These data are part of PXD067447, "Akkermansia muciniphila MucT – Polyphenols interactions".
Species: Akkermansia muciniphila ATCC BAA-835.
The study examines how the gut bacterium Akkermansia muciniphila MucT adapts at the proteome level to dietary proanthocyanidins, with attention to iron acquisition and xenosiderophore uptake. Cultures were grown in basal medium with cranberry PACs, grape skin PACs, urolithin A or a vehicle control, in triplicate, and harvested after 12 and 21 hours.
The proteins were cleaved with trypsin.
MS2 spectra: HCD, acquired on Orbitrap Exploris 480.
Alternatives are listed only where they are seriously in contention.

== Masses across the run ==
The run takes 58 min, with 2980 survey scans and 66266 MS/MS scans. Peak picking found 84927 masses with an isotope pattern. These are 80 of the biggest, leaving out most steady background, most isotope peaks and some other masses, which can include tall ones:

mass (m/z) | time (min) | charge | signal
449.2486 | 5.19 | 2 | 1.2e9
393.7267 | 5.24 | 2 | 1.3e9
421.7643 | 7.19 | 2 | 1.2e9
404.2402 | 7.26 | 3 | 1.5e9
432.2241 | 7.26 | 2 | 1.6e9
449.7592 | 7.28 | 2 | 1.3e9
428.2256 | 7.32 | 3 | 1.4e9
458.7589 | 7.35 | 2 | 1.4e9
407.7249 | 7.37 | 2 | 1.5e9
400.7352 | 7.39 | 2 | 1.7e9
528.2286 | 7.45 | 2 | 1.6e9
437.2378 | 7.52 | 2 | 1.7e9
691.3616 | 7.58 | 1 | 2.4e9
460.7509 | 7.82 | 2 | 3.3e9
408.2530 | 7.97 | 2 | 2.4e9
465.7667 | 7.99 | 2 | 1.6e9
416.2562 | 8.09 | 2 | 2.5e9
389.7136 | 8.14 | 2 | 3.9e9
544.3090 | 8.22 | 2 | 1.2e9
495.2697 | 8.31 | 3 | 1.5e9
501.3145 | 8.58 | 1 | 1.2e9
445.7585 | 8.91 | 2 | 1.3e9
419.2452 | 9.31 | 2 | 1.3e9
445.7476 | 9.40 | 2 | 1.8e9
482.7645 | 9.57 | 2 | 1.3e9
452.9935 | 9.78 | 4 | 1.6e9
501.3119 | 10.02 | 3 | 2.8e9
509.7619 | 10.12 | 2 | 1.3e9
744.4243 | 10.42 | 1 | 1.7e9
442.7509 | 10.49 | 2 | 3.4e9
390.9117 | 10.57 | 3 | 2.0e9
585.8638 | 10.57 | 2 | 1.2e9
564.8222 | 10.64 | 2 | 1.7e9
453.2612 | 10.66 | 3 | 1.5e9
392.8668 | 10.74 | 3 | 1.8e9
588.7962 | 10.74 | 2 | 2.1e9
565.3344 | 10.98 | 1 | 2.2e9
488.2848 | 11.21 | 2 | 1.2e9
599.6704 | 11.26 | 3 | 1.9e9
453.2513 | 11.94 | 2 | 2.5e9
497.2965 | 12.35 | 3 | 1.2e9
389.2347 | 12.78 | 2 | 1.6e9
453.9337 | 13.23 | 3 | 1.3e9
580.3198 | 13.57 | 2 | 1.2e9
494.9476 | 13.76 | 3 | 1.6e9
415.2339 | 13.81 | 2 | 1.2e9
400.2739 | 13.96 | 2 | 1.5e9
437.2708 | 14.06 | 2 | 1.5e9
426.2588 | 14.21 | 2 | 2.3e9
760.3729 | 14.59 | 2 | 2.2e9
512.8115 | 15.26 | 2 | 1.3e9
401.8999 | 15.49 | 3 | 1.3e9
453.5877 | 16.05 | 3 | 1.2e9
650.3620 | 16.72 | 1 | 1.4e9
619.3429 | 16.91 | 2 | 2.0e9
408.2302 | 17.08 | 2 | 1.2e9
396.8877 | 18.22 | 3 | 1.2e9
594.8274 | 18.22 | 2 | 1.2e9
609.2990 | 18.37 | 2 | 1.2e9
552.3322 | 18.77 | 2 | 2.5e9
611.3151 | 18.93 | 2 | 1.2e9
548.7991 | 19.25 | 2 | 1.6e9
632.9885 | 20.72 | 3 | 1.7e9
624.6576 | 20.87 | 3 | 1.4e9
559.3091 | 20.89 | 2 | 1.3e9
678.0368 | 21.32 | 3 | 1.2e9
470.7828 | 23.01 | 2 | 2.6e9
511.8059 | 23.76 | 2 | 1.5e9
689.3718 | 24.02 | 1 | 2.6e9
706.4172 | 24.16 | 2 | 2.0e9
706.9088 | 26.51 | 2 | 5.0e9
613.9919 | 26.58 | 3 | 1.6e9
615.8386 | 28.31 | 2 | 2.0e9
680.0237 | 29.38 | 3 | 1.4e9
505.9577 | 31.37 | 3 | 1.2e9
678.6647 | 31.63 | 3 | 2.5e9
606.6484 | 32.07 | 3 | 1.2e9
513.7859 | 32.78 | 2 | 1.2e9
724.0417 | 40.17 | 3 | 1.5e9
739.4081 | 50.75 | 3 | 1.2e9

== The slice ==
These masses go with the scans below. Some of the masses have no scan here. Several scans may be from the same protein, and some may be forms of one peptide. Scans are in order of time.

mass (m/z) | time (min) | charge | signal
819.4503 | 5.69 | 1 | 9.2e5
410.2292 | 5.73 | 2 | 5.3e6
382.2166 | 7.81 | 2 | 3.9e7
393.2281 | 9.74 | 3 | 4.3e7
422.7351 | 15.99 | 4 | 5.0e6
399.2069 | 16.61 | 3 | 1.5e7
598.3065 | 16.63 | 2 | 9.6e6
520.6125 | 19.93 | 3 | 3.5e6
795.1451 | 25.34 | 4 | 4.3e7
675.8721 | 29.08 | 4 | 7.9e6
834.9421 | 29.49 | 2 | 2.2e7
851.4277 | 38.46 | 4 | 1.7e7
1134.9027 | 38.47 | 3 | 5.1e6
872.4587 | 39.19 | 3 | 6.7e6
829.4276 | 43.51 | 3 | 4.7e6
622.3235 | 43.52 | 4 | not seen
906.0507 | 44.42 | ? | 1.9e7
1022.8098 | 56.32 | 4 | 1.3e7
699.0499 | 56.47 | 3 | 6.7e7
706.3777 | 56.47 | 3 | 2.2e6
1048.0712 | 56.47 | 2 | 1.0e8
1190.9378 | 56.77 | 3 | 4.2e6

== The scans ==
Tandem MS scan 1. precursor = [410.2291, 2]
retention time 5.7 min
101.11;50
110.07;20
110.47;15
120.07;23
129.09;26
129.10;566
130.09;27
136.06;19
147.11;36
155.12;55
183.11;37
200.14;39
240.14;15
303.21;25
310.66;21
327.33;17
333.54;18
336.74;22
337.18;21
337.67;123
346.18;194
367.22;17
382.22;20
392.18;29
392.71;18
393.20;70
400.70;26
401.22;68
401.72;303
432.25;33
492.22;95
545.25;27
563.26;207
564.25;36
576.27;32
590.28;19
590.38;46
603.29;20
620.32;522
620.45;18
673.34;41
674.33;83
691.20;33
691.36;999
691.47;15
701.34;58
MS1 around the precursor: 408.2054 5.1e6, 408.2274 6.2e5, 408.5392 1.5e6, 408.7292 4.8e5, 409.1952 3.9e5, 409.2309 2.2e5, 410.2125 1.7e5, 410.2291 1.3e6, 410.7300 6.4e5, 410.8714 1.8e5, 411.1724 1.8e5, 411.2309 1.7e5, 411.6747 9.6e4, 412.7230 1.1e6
Peptide matches:
1. KAGMERK (0.99)
Ions assigned: 101.11 is a1, 129.10 is y1-H2O, 130.09 is y1-NH3, 147.11 is y1, 183.11 is b2-NH3, 200.14 is b2, 240.14 is b3-NH3, 303.21 is y2, 310.66 is y5^2, 337.18 is b6^2, 337.67 is y6-NH3^2, 346.18 is y6^2, 401.22 is precursor-H2O^2, 401.72 is precursor-NH3^2, 432.25 is y3, 603.29 is y5-NH3, 620.32 is y5, 673.34 is b6, 674.33 is y6-NH3, 691.36 is y6

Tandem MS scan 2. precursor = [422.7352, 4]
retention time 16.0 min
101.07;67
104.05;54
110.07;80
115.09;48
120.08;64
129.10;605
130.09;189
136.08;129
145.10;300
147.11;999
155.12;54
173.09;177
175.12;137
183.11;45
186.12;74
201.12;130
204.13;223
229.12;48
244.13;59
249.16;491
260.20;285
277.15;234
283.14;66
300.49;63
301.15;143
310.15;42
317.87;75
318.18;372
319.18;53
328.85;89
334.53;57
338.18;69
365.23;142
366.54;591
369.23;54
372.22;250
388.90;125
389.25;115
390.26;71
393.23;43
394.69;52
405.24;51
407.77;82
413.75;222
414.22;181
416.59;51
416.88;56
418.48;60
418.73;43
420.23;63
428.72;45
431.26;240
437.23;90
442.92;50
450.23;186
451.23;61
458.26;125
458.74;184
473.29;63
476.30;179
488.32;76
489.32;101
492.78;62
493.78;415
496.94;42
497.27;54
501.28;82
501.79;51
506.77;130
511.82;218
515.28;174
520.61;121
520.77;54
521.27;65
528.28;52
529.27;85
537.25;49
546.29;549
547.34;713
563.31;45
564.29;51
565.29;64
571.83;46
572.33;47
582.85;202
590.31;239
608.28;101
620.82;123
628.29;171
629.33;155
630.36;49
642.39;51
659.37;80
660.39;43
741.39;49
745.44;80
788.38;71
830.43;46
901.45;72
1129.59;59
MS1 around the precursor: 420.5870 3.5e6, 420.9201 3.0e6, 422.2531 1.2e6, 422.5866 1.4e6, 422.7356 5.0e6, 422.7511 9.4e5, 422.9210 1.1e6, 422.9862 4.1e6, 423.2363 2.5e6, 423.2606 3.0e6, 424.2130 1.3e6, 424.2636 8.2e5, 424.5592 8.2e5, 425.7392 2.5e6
Peptide matches:
1. KAGMERKDLLDINGK (0.99)
Ions assigned: 104.05 is immonium M, 120.08 is b3-H2O^2, 129.10 is y1-H2O, 130.09 is y1-NH3, 147.11 is y1, 183.11 is b2-NH3, 186.12 is y2-H2O, 204.13 is y2, 301.15 is y3-NH3, 318.18 is y3, 418.48 is precursor-NH3^4, 418.73 is precursor-NH3^4+i, 431.26 is y4, 450.23 is b8-NH3^2, 458.74 is b8^2, 496.94 is y13^3, 497.27 is y13^3+i, 506.77 is b9-NH3^2, 515.28 is b9^2, 520.61 is y14^3, 528.28 is y5-H2O, 529.27 is y5-NH3, 546.29 is y5, 563.31 is b10-NH3^2, 571.83 is b10^2, 572.33 is b10^2+i, 620.82 is b11-NH3^2, 629.33 is b11^2, 659.37 is y6

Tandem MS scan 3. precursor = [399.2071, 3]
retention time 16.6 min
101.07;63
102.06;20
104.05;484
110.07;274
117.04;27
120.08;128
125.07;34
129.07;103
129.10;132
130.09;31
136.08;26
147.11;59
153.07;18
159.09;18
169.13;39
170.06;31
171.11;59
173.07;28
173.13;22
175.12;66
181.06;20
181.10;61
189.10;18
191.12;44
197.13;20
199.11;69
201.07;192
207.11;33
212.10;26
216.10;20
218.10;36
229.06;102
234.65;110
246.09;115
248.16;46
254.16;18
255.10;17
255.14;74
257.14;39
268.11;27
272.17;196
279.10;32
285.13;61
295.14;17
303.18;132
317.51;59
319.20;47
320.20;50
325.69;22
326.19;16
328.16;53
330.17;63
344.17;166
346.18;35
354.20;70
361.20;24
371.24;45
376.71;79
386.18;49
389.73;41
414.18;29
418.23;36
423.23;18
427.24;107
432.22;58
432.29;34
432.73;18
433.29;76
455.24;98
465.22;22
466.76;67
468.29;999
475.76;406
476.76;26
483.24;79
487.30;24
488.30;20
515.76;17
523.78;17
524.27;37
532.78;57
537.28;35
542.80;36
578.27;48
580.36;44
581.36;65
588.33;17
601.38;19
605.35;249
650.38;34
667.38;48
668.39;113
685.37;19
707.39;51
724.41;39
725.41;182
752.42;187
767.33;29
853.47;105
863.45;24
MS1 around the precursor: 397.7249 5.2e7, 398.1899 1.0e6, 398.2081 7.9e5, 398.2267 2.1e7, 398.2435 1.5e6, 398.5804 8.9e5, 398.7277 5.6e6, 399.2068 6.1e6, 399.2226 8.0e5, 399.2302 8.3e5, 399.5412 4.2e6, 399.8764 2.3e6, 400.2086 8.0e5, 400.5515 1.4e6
Peptide matches:
1. MNPTFHPVPR (0.99)
Ions assigned: 104.05 is immonium M, 110.07 is immonium H, 120.08 is immonium F, 169.13 is int(PV-CO), 171.11 is int(PT-CO), 175.12 is y1, 181.10 is int(PT-H2O), 197.13 is int(PV), 199.11 is int(PT), 212.10 is int(NP), 218.10 is a2, 229.06 is b2-NH3, 234.65 is y4^2, 246.09 is b2, 254.16 is y2-H2O, 255.14 is y2-NH3, 257.14 is int(FH-CO), 272.17 is y2, 285.13 is int(FH), 303.18 is y5^2, 317.51 is y8^3, 328.16 is int(PTF-H2O), 346.18 is int(PTF), 371.24 is y3, 376.71 is y6^2, 386.18 is int(TFH), 418.23 is y7-H2O^2, 427.24 is y7^2, 466.76 is y8-H2O^2, 468.29 is y4, 475.76 is y8^2, 483.24 is int(PTFH), 523.78 is y9-H2O^2, 524.27 is y9-NH3^2, 532.78 is y9^2, 605.35 is y5, 752.42 is y6, 853.47 is y7

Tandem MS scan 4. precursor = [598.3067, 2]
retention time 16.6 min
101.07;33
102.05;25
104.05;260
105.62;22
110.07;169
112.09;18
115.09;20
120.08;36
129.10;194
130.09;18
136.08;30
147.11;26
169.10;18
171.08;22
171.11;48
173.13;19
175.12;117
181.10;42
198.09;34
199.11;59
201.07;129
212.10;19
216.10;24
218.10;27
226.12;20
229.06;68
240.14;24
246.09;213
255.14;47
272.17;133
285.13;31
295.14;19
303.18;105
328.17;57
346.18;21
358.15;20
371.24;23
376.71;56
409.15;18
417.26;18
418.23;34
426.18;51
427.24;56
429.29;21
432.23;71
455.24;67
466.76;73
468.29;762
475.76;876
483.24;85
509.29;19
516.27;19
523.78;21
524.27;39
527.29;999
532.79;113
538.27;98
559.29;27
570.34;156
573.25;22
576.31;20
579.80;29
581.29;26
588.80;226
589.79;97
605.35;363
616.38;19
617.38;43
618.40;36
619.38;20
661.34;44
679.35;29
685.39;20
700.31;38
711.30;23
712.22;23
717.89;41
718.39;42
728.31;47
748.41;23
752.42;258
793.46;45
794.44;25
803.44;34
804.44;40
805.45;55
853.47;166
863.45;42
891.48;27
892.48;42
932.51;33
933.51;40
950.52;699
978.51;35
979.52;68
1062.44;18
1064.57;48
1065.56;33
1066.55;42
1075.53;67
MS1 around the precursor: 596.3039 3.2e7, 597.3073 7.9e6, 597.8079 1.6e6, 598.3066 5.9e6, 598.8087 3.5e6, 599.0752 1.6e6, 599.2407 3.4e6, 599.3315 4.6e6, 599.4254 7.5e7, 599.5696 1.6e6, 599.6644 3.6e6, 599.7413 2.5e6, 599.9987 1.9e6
Same neutral mass as scan 3, at another charge and at about the same time. Recurring here: scan 3's y5, y5^2, y6, y6^2, y7, y7^2, y8^2 and y9^2.
Peptide matches:
1. MNPTFHPVPR (0.99)
Ions assigned: 104.05 is immonium M, 110.07 is immonium H, 112.09 is immonium R-NH3, 120.08 is immonium F, 171.11 is int(PT-CO), 175.12 is y1, 181.10 is int(PT-H2O), 199.11 is int(PT), 212.10 is int(NP), 218.10 is a2, 229.06 is b2-NH3, 246.09 is b2, 255.14 is y2-NH3, 272.17 is y2, 285.13 is int(FH), 303.18 is y5^2, 371.24 is y3, 376.71 is y6^2, 418.23 is y7-H2O^2, 426.18 is b4-H2O, 427.24 is y7^2, 466.76 is y8-H2O^2, 468.29 is y4, 475.76 is y8^2, 483.24 is int(PTFH), 523.78 is y9-H2O^2, 524.27 is y9-NH3^2, 532.79 is y9^2, 573.25 is b5-H2O, 589.79 is precursor-NH3^2, 605.35 is y5, 679.35 is int(PTFHPV), 711.30 is b6-NH3, 728.31 is b6, 752.42 is y6, 853.47 is y7, 932.51 is y8-H2O, 950.52 is y8, 1064.57 is y9

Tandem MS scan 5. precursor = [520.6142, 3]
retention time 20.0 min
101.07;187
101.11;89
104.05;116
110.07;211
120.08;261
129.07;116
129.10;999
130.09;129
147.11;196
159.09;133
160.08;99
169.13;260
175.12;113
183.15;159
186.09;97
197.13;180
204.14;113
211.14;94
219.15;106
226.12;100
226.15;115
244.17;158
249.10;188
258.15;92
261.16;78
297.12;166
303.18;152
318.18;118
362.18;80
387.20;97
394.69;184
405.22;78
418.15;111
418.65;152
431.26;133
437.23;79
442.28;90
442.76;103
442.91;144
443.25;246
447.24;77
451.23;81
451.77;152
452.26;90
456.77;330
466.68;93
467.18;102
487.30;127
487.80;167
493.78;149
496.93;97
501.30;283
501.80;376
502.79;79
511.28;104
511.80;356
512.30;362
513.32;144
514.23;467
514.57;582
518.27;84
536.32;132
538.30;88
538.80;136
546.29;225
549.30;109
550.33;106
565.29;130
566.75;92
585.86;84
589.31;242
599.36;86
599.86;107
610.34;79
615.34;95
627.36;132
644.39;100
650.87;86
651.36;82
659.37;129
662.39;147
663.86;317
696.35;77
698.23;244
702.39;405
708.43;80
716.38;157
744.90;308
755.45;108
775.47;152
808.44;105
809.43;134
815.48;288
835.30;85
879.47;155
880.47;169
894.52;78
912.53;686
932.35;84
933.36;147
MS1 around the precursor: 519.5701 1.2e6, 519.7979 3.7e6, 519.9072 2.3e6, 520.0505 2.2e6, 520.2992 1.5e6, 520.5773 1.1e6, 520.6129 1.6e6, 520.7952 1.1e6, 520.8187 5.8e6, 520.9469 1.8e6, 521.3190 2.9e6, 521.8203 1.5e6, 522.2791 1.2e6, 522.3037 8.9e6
Relative to scan 2, the neutral mass is about 128.09 Da lighter. The peaks in common include that scan's y1, y2, y3, y4, y5, y6 and y13^3. Shifted by that mass, divided by the ion's charge: that scan's b8^2 to 394.69 (b7^2 here), b9^2 to 451.23 (b8^2 here), b11^2 to 565.29 (b10^2 here).
Peptide matches:
1. AGMERKDLLDINGK (0.90)
Ions assigned: 101.07 is a2, 101.11 is immonium K, 104.05 is immonium M, 129.07 is b2, 129.10 is y1-H2O, 130.09 is y1-NH3, 147.11 is y1, 204.14 is y2, 318.18 is y3, 394.69 is b7^2, 431.26 is y4, 451.23 is b8^2, 496.93 is y13^3, 546.29 is y5, 565.29 is b10^2, 650.87 is y11^2, 659.37 is y6, 716.38 is y12^2, 744.90 is y13^2
Further peaks fit a co-eluting peptide: RATIANKFVPVAGGSAFKNK (4+, m/z 519.80): 261.16 is y2, 442.28 is b4, 513.32 is b5, 536.32 is y4, 627.36 is b6, 755.45 is b7, 808.44 is y8, 879.47 is y9

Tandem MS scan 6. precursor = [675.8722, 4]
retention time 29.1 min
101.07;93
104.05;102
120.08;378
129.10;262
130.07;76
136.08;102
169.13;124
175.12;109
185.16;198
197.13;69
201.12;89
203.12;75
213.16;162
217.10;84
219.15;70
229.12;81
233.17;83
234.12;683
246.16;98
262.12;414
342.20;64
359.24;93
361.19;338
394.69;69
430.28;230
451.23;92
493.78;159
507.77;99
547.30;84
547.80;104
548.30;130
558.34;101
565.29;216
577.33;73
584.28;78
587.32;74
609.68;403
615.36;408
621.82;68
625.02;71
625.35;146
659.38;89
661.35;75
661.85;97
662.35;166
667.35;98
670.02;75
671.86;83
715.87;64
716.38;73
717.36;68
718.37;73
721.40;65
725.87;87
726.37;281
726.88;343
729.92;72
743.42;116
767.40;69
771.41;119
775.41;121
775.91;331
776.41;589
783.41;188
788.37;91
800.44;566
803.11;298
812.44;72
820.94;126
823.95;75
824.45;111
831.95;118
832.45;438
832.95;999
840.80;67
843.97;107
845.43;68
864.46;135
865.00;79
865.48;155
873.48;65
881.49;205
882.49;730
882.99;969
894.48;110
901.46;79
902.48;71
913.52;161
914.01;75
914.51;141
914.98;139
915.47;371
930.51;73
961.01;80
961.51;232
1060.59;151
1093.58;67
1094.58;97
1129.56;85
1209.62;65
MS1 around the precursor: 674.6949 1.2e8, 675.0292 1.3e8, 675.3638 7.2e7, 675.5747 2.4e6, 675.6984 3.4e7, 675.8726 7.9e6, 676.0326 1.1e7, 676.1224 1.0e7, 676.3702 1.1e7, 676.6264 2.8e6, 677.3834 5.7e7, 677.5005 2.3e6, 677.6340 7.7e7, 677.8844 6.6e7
Compared with scan 5, this peptide measures about 1140.64 Da heavier. The peaks in common include that scan's b7^2, b8^2 and b10^2.
Peptide matches:
1. AGMERKDLLDINGKVFIGQGQAIAR (0.99)
Ions assigned: 101.07 is a2, 104.05 is immonium M, 120.08 is immonium F, 175.12 is y1, 246.16 is y2, 342.20 is int(DLL), 359.24 is y3, 394.69 is b7^2, 430.28 is y4, 451.23 is b8^2, 507.77 is b9^2, 558.34 is y5, 565.29 is b10^2, 615.36 is y6, 621.82 is b11^2, 721.40 is y14-NH3^2, 729.92 is y14^2, 743.42 is y7, 771.41 is b14^2, 783.41 is y8-NH3, 788.37 is b7, 800.44 is y8, 820.94 is b15^2, 843.97 is y16^2, 894.48 is b16^2, 901.46 is b8, 913.52 is y9, 1060.59 is y10, 1129.56 is b10

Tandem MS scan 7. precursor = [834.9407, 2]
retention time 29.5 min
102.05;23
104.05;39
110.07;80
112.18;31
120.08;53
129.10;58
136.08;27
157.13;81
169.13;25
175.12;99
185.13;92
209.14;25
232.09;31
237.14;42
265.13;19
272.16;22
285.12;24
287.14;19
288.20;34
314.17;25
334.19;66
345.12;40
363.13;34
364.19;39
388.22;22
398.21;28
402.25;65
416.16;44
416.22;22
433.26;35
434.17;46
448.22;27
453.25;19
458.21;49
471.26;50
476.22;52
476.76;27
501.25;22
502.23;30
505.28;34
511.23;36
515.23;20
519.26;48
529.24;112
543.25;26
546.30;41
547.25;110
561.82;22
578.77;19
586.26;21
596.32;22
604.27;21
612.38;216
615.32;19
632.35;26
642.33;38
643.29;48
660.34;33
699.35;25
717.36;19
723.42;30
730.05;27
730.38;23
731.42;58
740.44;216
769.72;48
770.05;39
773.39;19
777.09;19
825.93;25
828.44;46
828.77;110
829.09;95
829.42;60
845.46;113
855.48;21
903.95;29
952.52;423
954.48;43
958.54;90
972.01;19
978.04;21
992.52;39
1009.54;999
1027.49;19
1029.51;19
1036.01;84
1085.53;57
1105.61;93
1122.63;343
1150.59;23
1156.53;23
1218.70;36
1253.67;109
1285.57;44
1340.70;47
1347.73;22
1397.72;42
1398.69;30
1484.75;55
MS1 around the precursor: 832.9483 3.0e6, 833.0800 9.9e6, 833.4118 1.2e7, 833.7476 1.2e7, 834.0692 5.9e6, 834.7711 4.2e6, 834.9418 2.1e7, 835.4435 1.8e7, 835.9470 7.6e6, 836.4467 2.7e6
Peptide matches:
1. IASGSMLGPDQPINLR (0.99)
Ions assigned: 104.05 is immonium M, 157.13 is a2, 175.12 is y1, 185.13 is b2, 232.09 is int(SGS), 272.16 is b3, 288.20 is y2, 363.13 is int(SGSM), 388.22 is a5, 402.25 is y3, 416.22 is b5, 453.25 is int(QPIN), 476.76 is y8^2, 505.28 is y9^2, 519.26 is a6, 529.24 is b6-H2O, 547.25 is b6, 561.82 is y10^2, 612.38 is y5, 632.35 is a7, 642.33 is b7-H2O, 660.34 is b7, 717.36 is b8, 723.42 is y6-NH3, 740.44 is y6, 825.93 is precursor-H2O^2, 952.52 is y8, 992.52 is y9-NH3, 1009.54 is y9, 1105.61 is y10-NH3, 1122.63 is y10, 1253.67 is y11, 1340.70 is y12, 1397.72 is y13, 1484.75 is y14

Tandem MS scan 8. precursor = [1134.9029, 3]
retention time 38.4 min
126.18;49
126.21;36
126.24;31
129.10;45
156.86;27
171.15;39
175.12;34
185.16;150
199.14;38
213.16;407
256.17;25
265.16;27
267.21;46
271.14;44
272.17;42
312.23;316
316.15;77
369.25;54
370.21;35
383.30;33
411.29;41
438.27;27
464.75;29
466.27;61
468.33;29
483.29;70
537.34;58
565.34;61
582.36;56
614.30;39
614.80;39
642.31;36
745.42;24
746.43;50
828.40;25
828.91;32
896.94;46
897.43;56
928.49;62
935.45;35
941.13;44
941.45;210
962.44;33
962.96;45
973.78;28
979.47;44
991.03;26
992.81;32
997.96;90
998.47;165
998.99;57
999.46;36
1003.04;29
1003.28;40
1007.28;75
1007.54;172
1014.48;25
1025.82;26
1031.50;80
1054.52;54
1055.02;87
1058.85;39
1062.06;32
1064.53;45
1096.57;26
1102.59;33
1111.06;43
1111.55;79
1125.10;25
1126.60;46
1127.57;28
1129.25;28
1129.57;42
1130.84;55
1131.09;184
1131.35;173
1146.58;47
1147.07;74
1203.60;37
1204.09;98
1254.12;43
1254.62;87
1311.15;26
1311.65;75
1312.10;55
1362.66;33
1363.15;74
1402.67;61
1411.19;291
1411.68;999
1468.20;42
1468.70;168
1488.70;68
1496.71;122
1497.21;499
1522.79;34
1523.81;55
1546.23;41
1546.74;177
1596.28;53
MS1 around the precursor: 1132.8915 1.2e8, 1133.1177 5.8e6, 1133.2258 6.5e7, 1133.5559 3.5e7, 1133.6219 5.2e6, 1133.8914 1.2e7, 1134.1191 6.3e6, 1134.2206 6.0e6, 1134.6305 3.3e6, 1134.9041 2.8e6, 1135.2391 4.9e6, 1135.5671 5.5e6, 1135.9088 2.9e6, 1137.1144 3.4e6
Peptide matches:
1. VLVVGNPCNTNALIAMHNASGVPSDRFFAMTR (0.99)
Ions assigned: 175.12 is y1, 185.16 is a2, 213.16 is b2, 256.17 is int(VVG), 271.14 is int(VGN), 312.23 is b3, 369.25 is int(LVVG), 383.30 is a4, 411.29 is b4, 464.75 is y7^2, 468.33 is b5, 565.34 is b6-NH3, 582.36 is b6, 614.30 is y10^2, 614.80 is y10^2+i, 828.40 is y15^2, 896.94 is y16^2, 897.43 is y16^2+i, 928.49 is y7, 962.44 is y17^2, 997.96 is y18^2, 998.47 is y18^2+i, 1054.52 is y19^2, 1055.02 is y19^2+i, 1111.06 is y20^2, 1111.55 is b11, 1146.58 is y21^2, 1203.60 is y22^2, 1204.09 is y22^2+i, 1254.12 is y23^2, 1254.62 is y23^2+i, 1311.15 is y24^2, 1311.65 is y24^2+i, 1362.66 is y25^2, 1363.15 is y25^2+i, 1402.67 is y26-NH3^2, 1411.19 is y26^2, 1468.20 is y27^2, 1496.71 is y28^2, 1546.23 is y29^2

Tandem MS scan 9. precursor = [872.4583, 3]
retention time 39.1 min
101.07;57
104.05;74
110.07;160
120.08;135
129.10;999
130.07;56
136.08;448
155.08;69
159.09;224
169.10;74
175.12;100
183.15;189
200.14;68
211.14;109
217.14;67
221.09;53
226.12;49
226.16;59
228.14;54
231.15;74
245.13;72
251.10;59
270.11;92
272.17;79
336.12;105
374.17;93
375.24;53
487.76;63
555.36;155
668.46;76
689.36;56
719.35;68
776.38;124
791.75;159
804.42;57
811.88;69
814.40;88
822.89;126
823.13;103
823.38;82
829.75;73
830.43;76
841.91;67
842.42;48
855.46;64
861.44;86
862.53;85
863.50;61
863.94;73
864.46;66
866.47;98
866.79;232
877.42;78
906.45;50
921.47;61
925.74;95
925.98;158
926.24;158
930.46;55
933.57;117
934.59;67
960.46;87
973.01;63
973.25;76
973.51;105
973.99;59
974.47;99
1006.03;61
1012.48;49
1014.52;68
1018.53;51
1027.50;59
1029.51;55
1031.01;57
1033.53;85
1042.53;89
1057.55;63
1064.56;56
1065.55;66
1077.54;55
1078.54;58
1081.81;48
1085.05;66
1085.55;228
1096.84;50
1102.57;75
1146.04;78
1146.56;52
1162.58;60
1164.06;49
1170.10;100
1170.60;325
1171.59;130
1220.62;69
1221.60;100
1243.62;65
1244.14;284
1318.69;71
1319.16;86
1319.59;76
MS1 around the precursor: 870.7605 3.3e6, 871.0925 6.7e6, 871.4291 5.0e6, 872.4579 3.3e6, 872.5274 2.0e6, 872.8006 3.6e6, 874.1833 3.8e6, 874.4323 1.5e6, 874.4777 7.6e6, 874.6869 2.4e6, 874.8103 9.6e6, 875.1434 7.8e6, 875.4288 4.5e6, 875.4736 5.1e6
Peptide matches:
1. KFGIGEQ[Deamidated]EREAASFMAGHLGLIPR (0.35)
2. none of these (0.65)
Ions assigned: 104.05 is immonium M, 110.07 is immonium H, 120.08 is immonium F, 175.12 is y1, 228.14 is int(GIG), 272.17 is y2, 555.36 is y5, 668.46 is y6, 776.38 is b14^2, 841.91 is b15^2, 862.53 is y8, 866.79 is precursor-NH3^3, 877.42 is b16^2, 933.57 is y9, 974.47 is b18^2, 1029.51 is b9-NH3, 1031.01 is b19^2, 1085.55 is y20^2, 1164.06 is b22-NH3^2, 1170.60 is y22^2, 1244.14 is y23^2

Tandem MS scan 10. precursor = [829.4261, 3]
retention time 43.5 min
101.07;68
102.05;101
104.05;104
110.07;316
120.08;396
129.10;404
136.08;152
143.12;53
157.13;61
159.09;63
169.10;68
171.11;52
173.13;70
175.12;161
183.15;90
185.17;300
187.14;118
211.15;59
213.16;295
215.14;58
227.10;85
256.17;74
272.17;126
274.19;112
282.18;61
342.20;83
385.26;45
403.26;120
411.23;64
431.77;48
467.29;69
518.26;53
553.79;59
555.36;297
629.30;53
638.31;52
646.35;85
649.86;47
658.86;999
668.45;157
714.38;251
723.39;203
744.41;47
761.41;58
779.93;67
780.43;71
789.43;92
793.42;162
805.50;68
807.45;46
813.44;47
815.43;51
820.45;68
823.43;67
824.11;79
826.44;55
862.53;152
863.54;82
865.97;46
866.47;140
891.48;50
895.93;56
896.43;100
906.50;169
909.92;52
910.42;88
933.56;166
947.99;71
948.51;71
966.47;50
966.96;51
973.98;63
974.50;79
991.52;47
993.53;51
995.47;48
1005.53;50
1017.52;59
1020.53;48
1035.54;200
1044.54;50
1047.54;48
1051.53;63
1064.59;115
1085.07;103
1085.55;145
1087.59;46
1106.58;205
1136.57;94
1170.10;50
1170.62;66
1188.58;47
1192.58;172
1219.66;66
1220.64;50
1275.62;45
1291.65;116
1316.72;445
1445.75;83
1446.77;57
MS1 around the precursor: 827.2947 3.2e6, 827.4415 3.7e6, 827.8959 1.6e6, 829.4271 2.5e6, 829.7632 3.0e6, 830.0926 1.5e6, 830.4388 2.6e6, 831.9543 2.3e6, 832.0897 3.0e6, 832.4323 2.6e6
Peptide matches:
1. FGIGEQEREAASFMAGHLGLIPR (0.99)
Ions assigned: 101.07 is immonium Q, 102.05 is immonium E, 104.05 is immonium M, 110.07 is immonium H, 120.08 is immonium F, 175.12 is y1, 272.17 is y2, 385.26 is y3, 403.26 is y7^2, 431.77 is y8^2, 467.29 is y9^2, 555.36 is y5, 629.30 is b12-H2O^2, 638.31 is b12^2, 649.86 is y12^2, 668.45 is y6, 805.50 is y7, 823.43 is precursor-H2O^3, 862.53 is y8, 909.92 is b17^2, 910.42 is b17^2+i, 933.56 is y9, 966.47 is b18^2, 1047.54 is y19-H2O^2, 1051.53 is b20^2, 1064.59 is y10, 1085.07 is y20^2, 1170.10 is y22^2, 1188.58 is b11, 1275.62 is b12

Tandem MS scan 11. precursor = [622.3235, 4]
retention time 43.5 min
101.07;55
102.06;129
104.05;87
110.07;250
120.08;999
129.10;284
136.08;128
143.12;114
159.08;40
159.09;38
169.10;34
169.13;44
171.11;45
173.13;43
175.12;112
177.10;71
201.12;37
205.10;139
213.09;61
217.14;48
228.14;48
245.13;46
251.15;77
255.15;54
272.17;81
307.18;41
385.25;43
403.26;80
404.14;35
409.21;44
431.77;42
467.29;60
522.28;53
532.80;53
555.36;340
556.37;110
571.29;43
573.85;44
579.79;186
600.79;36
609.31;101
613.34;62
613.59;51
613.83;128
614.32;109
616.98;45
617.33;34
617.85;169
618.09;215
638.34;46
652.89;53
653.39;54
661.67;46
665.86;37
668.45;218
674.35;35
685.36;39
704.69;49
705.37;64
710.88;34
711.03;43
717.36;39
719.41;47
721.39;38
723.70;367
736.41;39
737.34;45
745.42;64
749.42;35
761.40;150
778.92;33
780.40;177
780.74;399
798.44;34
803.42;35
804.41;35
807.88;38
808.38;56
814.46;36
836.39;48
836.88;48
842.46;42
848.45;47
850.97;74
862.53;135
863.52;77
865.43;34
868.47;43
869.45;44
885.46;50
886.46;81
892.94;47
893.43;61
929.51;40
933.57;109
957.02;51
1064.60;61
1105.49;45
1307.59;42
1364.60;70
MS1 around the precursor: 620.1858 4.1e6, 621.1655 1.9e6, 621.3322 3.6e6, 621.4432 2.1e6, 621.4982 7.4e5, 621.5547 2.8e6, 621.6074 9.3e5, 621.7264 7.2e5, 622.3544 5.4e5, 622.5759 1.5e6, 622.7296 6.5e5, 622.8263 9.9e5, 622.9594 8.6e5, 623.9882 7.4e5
The same neutral mass as scan 10, at another charge and at about the same time. Recurring here: that scan's y5, y6, y7^2, y8, y8^2, y9, y9^2 and y10.
Peptide matches:
1. FGIGEQEREAASFMAGHLGLIPR (0.99)
Ions assigned: 101.07 is immonium Q, 102.06 is immonium E, 104.05 is immonium M, 110.07 is immonium H, 120.08 is immonium F, 143.12 is int(GI-CO), 159.08 is int(AS), 171.11 is int(GI), 175.12 is y1, 177.10 is a2, 205.10 is b2, 228.14 is int(GIG), 251.15 is int(HL), 255.15 is y2-NH3, 272.17 is y2, 385.25 is y3, 403.26 is y7^2, 431.77 is y8^2, 467.29 is y9^2, 532.80 is y10^2, 555.36 is y5, 661.67 is y18^3, 668.45 is y6, 685.36 is y13^2, 704.69 is y19^3, 723.70 is y20^3, 761.40 is y21^3, 780.40 is y22^3, 780.74 is y22^3+i, 862.53 is y8, 933.57 is y9, 1064.60 is y10

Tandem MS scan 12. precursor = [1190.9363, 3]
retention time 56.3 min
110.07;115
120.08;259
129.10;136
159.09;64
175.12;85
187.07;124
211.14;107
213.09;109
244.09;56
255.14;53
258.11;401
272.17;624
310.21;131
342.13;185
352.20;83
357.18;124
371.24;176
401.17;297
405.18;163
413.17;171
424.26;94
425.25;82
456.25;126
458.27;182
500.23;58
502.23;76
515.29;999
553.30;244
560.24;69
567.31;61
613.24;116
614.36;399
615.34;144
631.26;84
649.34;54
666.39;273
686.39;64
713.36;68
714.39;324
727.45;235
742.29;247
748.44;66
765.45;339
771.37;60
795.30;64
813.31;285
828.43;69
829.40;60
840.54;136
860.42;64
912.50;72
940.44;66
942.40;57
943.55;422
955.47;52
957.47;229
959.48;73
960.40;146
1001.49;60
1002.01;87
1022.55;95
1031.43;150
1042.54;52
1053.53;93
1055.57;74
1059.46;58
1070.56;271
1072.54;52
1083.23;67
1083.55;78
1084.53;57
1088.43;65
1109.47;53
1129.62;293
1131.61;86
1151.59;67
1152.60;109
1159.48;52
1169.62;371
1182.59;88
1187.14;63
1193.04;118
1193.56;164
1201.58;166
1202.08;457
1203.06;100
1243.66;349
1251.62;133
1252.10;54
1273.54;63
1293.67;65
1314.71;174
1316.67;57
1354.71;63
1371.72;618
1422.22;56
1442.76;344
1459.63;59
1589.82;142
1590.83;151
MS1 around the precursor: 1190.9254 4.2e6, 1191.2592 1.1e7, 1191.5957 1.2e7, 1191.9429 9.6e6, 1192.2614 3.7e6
Peptide matches:
1. DAAFPLVNEIVPTSDPDEAFAGANWCLLVGSVPR (0.90)
Ions assigned: 120.08 is immonium F, 159.09 is immonium W, 175.12 is y1, 187.07 is b2, 211.14 is int(PL), 213.09 is int(DP), 255.14 is y2-NH3, 258.11 is b3, 272.17 is y2, 310.21 is int(PLV), 342.13 is int(PDE), 357.18 is int(NEI), 371.24 is y3, 401.17 is int(PTSD), 405.18 is b4, 413.17 is int(PDEA), 424.26 is int(PLVN), 456.25 is int(LVNE), 458.27 is y4, 502.23 is b5, 515.29 is y5, 553.30 is int(PLVNE), 560.24 is int(PDEAF), 613.24 is int(PTSDPD), 614.36 is y6, 649.34 is y12-NH3^2, 666.39 is int(PLVNEI), 686.39 is a7, 714.39 is b7, 727.45 is y7, 828.43 is b8, 840.54 is y8, 940.44 is b9-NH3, 943.55 is y9, 957.47 is b9, 1001.49 is y19^2, 1053.53 is b10-NH3, 1070.56 is b10, 1129.62 is y10, 1152.60 is b11-NH3, 1169.62 is b11, 1201.58 is y23^2, 1202.08 is y23^2+i, 1243.66 is y11, 1314.71 is y12, 1354.71 is y13-NH3, 1371.72 is y13, 1442.76 is y14, 1589.82 is y15, 1590.83 is y15+i

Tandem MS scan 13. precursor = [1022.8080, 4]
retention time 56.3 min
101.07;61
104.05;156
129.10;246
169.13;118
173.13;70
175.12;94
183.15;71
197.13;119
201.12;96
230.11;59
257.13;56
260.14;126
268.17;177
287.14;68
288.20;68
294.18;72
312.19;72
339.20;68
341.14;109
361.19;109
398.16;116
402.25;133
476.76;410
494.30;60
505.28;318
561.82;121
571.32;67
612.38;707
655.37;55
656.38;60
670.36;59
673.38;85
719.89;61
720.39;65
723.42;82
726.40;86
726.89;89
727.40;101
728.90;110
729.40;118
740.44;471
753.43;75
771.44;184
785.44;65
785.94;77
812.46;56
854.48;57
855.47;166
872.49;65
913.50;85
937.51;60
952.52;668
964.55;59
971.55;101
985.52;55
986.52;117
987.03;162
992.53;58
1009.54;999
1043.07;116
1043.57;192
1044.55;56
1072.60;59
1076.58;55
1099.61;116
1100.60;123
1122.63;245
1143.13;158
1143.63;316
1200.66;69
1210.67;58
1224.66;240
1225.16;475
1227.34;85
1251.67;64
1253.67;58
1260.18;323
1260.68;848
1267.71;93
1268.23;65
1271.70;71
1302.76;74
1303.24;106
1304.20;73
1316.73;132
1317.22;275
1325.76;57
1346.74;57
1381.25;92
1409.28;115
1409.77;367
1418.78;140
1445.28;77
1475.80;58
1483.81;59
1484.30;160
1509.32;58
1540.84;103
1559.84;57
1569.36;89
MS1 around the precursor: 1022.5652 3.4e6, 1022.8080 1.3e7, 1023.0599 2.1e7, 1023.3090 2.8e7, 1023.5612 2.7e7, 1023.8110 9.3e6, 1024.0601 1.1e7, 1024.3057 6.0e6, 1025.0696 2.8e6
Compared with scan 7, this peptide measures about 2419.34 Da heavier. Recurring here: scan 7's y6, y8, y8^2, y9, y9^2, y10, y10^2 and y11.
Peptide matches:
1. MKTPITVTVTGAAGQIAYSLLFRIASGSMLGPDQPINLR (0.99)
Ions assigned: 101.07 is immonium Q, 104.05 is immonium M, 173.13 is int(TV-CO), 175.12 is y1, 201.12 is int(TV), 230.11 is int(TGA), 257.13 is int(AGQ), 260.14 is b2, 268.17 is int(LGP), 288.20 is y2, 294.18 is int(TPI-H2O), 312.19 is int(TPI), 339.20 is int(QPI), 341.14 is int(PDQ), 361.19 is b3, 398.16 is int(GPDQ), 402.25 is y3, 476.76 is y8^2, 505.28 is y9^2, 561.82 is y10^2, 571.32 is b5, 612.38 is y5, 719.89 is b15-H2O^2, 720.39 is b15-NH3^2, 723.42 is y6-NH3, 728.90 is b15^2, 729.40 is b15^2+i, 740.44 is y6, 753.43 is b7-H2O, 771.44 is b7, 785.44 is b16^2, 785.94 is b16^2+i, 812.46 is b17-NH3^2, 854.48 is b8-H2O, 855.47 is y7, 872.49 is b8, 952.52 is y8, 971.55 is b9, 986.52 is y18^2, 987.03 is y18^2+i, 992.53 is y9-NH3, 1009.54 is y9, 1043.07 is y19^2, 1043.57 is y19^2+i, 1072.60 is b10, 1099.61 is y20^2, 1122.63 is y10, 1143.13 is y21^2, 1143.63 is y21^2+i, 1200.66 is b12, 1210.67 is b23^2, 1224.66 is y22^2, 1225.16 is y22^2+i, 1251.67 is y23-NH3^2, 1253.67 is y11, 1260.18 is y23^2, 1260.68 is y23^2+i, 1271.70 is b13, 1316.73 is y24^2, 1317.22 is y24^2+i, 1409.28 is y26^2, 1409.77 is b28-NH3^2, 1483.81 is b29^2, 1484.30 is b29^2+i, 1559.84 is b31-H2O^2

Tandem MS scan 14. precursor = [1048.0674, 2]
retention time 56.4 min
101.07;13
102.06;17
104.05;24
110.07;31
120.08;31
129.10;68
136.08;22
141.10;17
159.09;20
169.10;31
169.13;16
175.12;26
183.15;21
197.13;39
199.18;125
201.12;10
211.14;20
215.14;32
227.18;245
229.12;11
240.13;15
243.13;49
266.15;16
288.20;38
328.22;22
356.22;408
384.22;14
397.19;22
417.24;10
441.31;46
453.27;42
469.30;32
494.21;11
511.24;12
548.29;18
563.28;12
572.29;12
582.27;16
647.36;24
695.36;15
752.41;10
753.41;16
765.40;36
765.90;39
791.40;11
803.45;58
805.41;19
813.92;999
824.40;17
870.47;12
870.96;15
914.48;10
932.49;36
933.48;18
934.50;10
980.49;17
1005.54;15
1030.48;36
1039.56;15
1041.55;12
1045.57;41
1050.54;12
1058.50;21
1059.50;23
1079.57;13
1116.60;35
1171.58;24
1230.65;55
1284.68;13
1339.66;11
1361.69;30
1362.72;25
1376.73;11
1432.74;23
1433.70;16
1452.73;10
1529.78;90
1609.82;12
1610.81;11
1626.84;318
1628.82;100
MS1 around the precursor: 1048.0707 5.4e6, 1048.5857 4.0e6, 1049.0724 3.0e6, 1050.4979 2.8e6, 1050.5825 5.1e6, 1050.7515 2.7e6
Peptide matches:
1. LLEIPPAMNALEGVVMELR (0.99)
Ions assigned: 102.06 is immonium E, 104.05 is immonium M, 141.10 is int(PA-CO), 169.10 is int(PA), 175.12 is y1, 183.15 is int(IP-CO), 199.18 is a2, 211.14 is int(IP), 215.14 is int(LE-CO), 227.18 is b2, 243.13 is int(LE), 266.15 is int(PPA), 288.20 is y2, 328.22 is a3, 356.22 is b3, 397.19 is int(PPAM), 417.24 is y3, 441.31 is a4, 453.27 is int(LEIP), 469.30 is b4, 511.24 is int(PPAMN), 548.29 is y4, 582.27 is int(PPAMNA), 647.36 is y5, 765.40 is y14^2, 765.90 is y14^2+i, 803.45 is y7, 805.41 is y15-NH3^2, 813.92 is y15^2, 870.47 is y16^2, 870.96 is y16^2+i, 914.48 is y8-H2O, 932.49 is y8, 1039.56 is precursor-NH3^2, 1045.57 is y9, 1116.60 is y10, 1230.65 is y11, 1361.69 is y12, 1432.74 is y13, 1529.78 is y14, 1609.82 is y15-NH3, 1626.84 is y15

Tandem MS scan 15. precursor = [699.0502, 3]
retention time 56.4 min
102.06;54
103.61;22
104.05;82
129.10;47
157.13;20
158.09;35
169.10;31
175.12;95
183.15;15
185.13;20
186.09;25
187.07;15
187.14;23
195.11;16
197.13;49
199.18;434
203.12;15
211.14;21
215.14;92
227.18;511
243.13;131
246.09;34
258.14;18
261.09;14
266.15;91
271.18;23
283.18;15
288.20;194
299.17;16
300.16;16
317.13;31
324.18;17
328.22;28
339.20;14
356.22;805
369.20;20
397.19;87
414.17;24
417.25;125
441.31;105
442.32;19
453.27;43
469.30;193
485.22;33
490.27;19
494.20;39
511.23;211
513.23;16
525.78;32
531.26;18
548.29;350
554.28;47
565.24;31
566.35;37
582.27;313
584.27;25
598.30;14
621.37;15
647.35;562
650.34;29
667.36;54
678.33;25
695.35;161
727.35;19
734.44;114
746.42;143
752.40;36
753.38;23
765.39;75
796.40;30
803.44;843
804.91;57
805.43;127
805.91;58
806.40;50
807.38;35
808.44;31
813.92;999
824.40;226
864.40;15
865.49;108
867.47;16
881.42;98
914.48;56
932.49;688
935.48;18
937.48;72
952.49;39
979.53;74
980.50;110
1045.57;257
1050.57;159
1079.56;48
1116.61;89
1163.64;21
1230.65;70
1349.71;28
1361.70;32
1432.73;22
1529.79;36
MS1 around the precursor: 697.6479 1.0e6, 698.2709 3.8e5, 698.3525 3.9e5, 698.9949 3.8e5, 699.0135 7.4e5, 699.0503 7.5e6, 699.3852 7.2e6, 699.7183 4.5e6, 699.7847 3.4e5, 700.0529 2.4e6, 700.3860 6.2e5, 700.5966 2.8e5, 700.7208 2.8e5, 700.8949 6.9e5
The same neutral mass as scan 14, at another charge and at about the same time. Shared peaks include scan 14's y9, y10, y11, y12, y13, y14, y14^2 and y15^2.
Peptide matches:
1. LLEIPPAMNALEGVVMELR (0.99)
Ions assigned: 102.06 is immonium E, 104.05 is immonium M, 157.13 is int(AL-CO), 158.09 is y1-NH3, 169.10 is int(PA), 175.12 is y1, 183.15 is int(IP-CO), 185.13 is int(AL), 186.09 is int(NA), 187.07 is int(EG), 195.11 is int(PP), 199.18 is a2, 211.14 is int(IP), 215.14 is int(LE-CO), 227.18 is b2, 243.13 is int(LE), 246.09 is int(MN), 261.09 is int(ME), 266.15 is int(PPA), 271.18 is y2-NH3, 288.20 is y2, 299.17 is int(NAL), 300.16 is int(LEG), 317.13 is int(AMN), 324.18 is y5^2, 328.22 is a3, 356.22 is b3, 397.19 is int(PPAM), 417.25 is y3, 441.31 is a4, 453.27 is int(LEIP), 469.30 is b4, 485.22 is int(PAMNA), 511.23 is int(PPAMN), 531.26 is y4-NH3, 548.29 is y4, 566.35 is b5, 582.27 is int(PPAMNA), 598.30 is int(PAMNAL), 647.35 is y5, 734.44 is b7, 746.42 is y6, 765.39 is y14^2, 803.44 is y7, 804.91 is y15-H2O^2, 813.92 is y15^2, 865.49 is b8, 914.48 is y8-H2O, 932.49 is y8, 979.53 is b9, 1045.57 is y9, 1050.57 is b10, 1116.61 is y10, 1163.64 is b11, 1230.65 is y11, 1349.71 is b13, 1361.70 is y12, 1432.73 is y13, 1529.79 is y14

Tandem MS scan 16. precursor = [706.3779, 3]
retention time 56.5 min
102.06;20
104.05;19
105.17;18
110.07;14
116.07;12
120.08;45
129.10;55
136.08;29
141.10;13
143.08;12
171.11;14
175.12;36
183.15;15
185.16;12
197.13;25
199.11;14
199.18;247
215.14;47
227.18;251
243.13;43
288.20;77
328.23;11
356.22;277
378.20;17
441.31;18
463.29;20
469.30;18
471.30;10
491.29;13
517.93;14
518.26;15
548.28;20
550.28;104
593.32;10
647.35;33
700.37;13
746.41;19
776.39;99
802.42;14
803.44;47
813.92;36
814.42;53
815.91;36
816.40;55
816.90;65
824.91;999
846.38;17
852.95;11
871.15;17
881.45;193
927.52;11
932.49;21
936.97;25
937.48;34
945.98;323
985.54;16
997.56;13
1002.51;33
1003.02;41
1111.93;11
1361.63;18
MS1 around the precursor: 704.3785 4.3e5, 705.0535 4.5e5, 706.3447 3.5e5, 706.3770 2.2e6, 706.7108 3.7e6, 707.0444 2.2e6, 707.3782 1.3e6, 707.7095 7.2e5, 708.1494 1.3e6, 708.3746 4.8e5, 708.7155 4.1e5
Relative to scan 15, this peptide measures about 21.98 Da heavier. Shared peaks include scan 15's b2, b3, b4, y1, y2, y4, y5 and y7. Moved by the same mass, divided by the ion's charge: that scan's y14^2 to 776.39, y15^2 to 824.91.
Peptide matches:
1. LLEIPPAMNALEGVVMELR with a sodium ion in place of a proton (+21.982 Da) (unlocalised) (0.90)
Ions assigned: 102.06 is immonium E, 104.05 is immonium M, 175.12 is y1, 199.18 is a2, 215.14 is int(LE-CO), 227.18 is b2, 243.13 is int(LE), 288.20 is y2, 328.23 is a3, 356.22 is b3, 441.31 is a4, 469.30 is b4, 548.28 is y4, 647.35 is y5, 700.37 is precursor-H2O^3, 776.39 is y14^2, 803.44 is y7, 815.91 is y15-H2O^2, 816.40 is y15-NH3^2, 816.90 is y15-NH3^2+i, 824.91 is y15^2, 881.45 is y16^2, 936.97 is y17-H2O^2, 937.48 is y17-H2O^2+i, 945.98 is y17^2, 1002.51 is y18^2

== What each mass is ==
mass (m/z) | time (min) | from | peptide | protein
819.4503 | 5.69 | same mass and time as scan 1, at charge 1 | KAGMERK | mdh
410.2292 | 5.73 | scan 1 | KAGMERK | mdh
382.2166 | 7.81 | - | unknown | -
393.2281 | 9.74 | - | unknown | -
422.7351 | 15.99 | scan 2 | KAGMERKDLLDINGK | mdh
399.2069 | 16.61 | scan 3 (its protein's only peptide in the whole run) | MNPTFHPVPR | Polymer-forming cytoskeletal protein (B2UL02) (rests on one peptide)
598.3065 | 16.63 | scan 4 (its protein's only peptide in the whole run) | MNPTFHPVPR | Polymer-forming cytoskeletal protein (B2UL02) (rests on one peptide)
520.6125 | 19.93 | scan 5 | AGMERKDLLDINGK | mdh
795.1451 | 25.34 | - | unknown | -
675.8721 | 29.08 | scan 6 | AGMERKDLLDINGKVFIGQGQAIAR | mdh
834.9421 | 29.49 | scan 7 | IASGSMLGPDQPINLR | mdh
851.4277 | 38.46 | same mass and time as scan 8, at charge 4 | VLVVGNPCNTNALIAMHNASGVPSDRFFAMTR | mdh
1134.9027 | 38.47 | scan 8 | VLVVGNPCNTNALIAMHNASGVPSDRFFAMTR | mdh
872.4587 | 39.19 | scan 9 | KFGIGEQ[Deamidated]EREAASFMAGHLGLIPR (only a guess) | Deoxyguanosinetriphosphate triphosphohydrolase (A0AAP8NJE4), if the peptide is right
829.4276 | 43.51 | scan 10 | FGIGEQEREAASFMAGHLGLIPR | Deoxyguanosinetriphosphate triphosphohydrolase (A0AAP8NJE4)
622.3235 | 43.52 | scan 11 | FGIGEQEREAASFMAGHLGLIPR | Deoxyguanosinetriphosphate triphosphohydrolase (A0AAP8NJE4)
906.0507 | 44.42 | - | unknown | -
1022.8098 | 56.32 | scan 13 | MKTPITVTVTGAAGQIAYSLLFRIASGSMLGPDQPINLR | mdh
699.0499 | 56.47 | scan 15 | LLEIPPAMNALEGVVMELR | mdh
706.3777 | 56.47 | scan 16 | LLEIPPAMNALEGVVMELR and a sodium ion in place of a proton (+21.982 Da), position not fixed by the fragments | mdh
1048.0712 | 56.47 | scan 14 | LLEIPPAMNALEGVVMELR | mdh
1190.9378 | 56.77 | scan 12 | DAAFPLVNEIVPTSDPDEAFAGANWCLLVGSVPR | mdh

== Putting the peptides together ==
- Scans 1, 2, 5, 6, 7, 8, 12, 13, 14, 15 and 16: 9 peptides of Malate dehydrogenase (mdh, B2UKY5). These scans cover residues 1-118 and 126-157 of its 329 residues.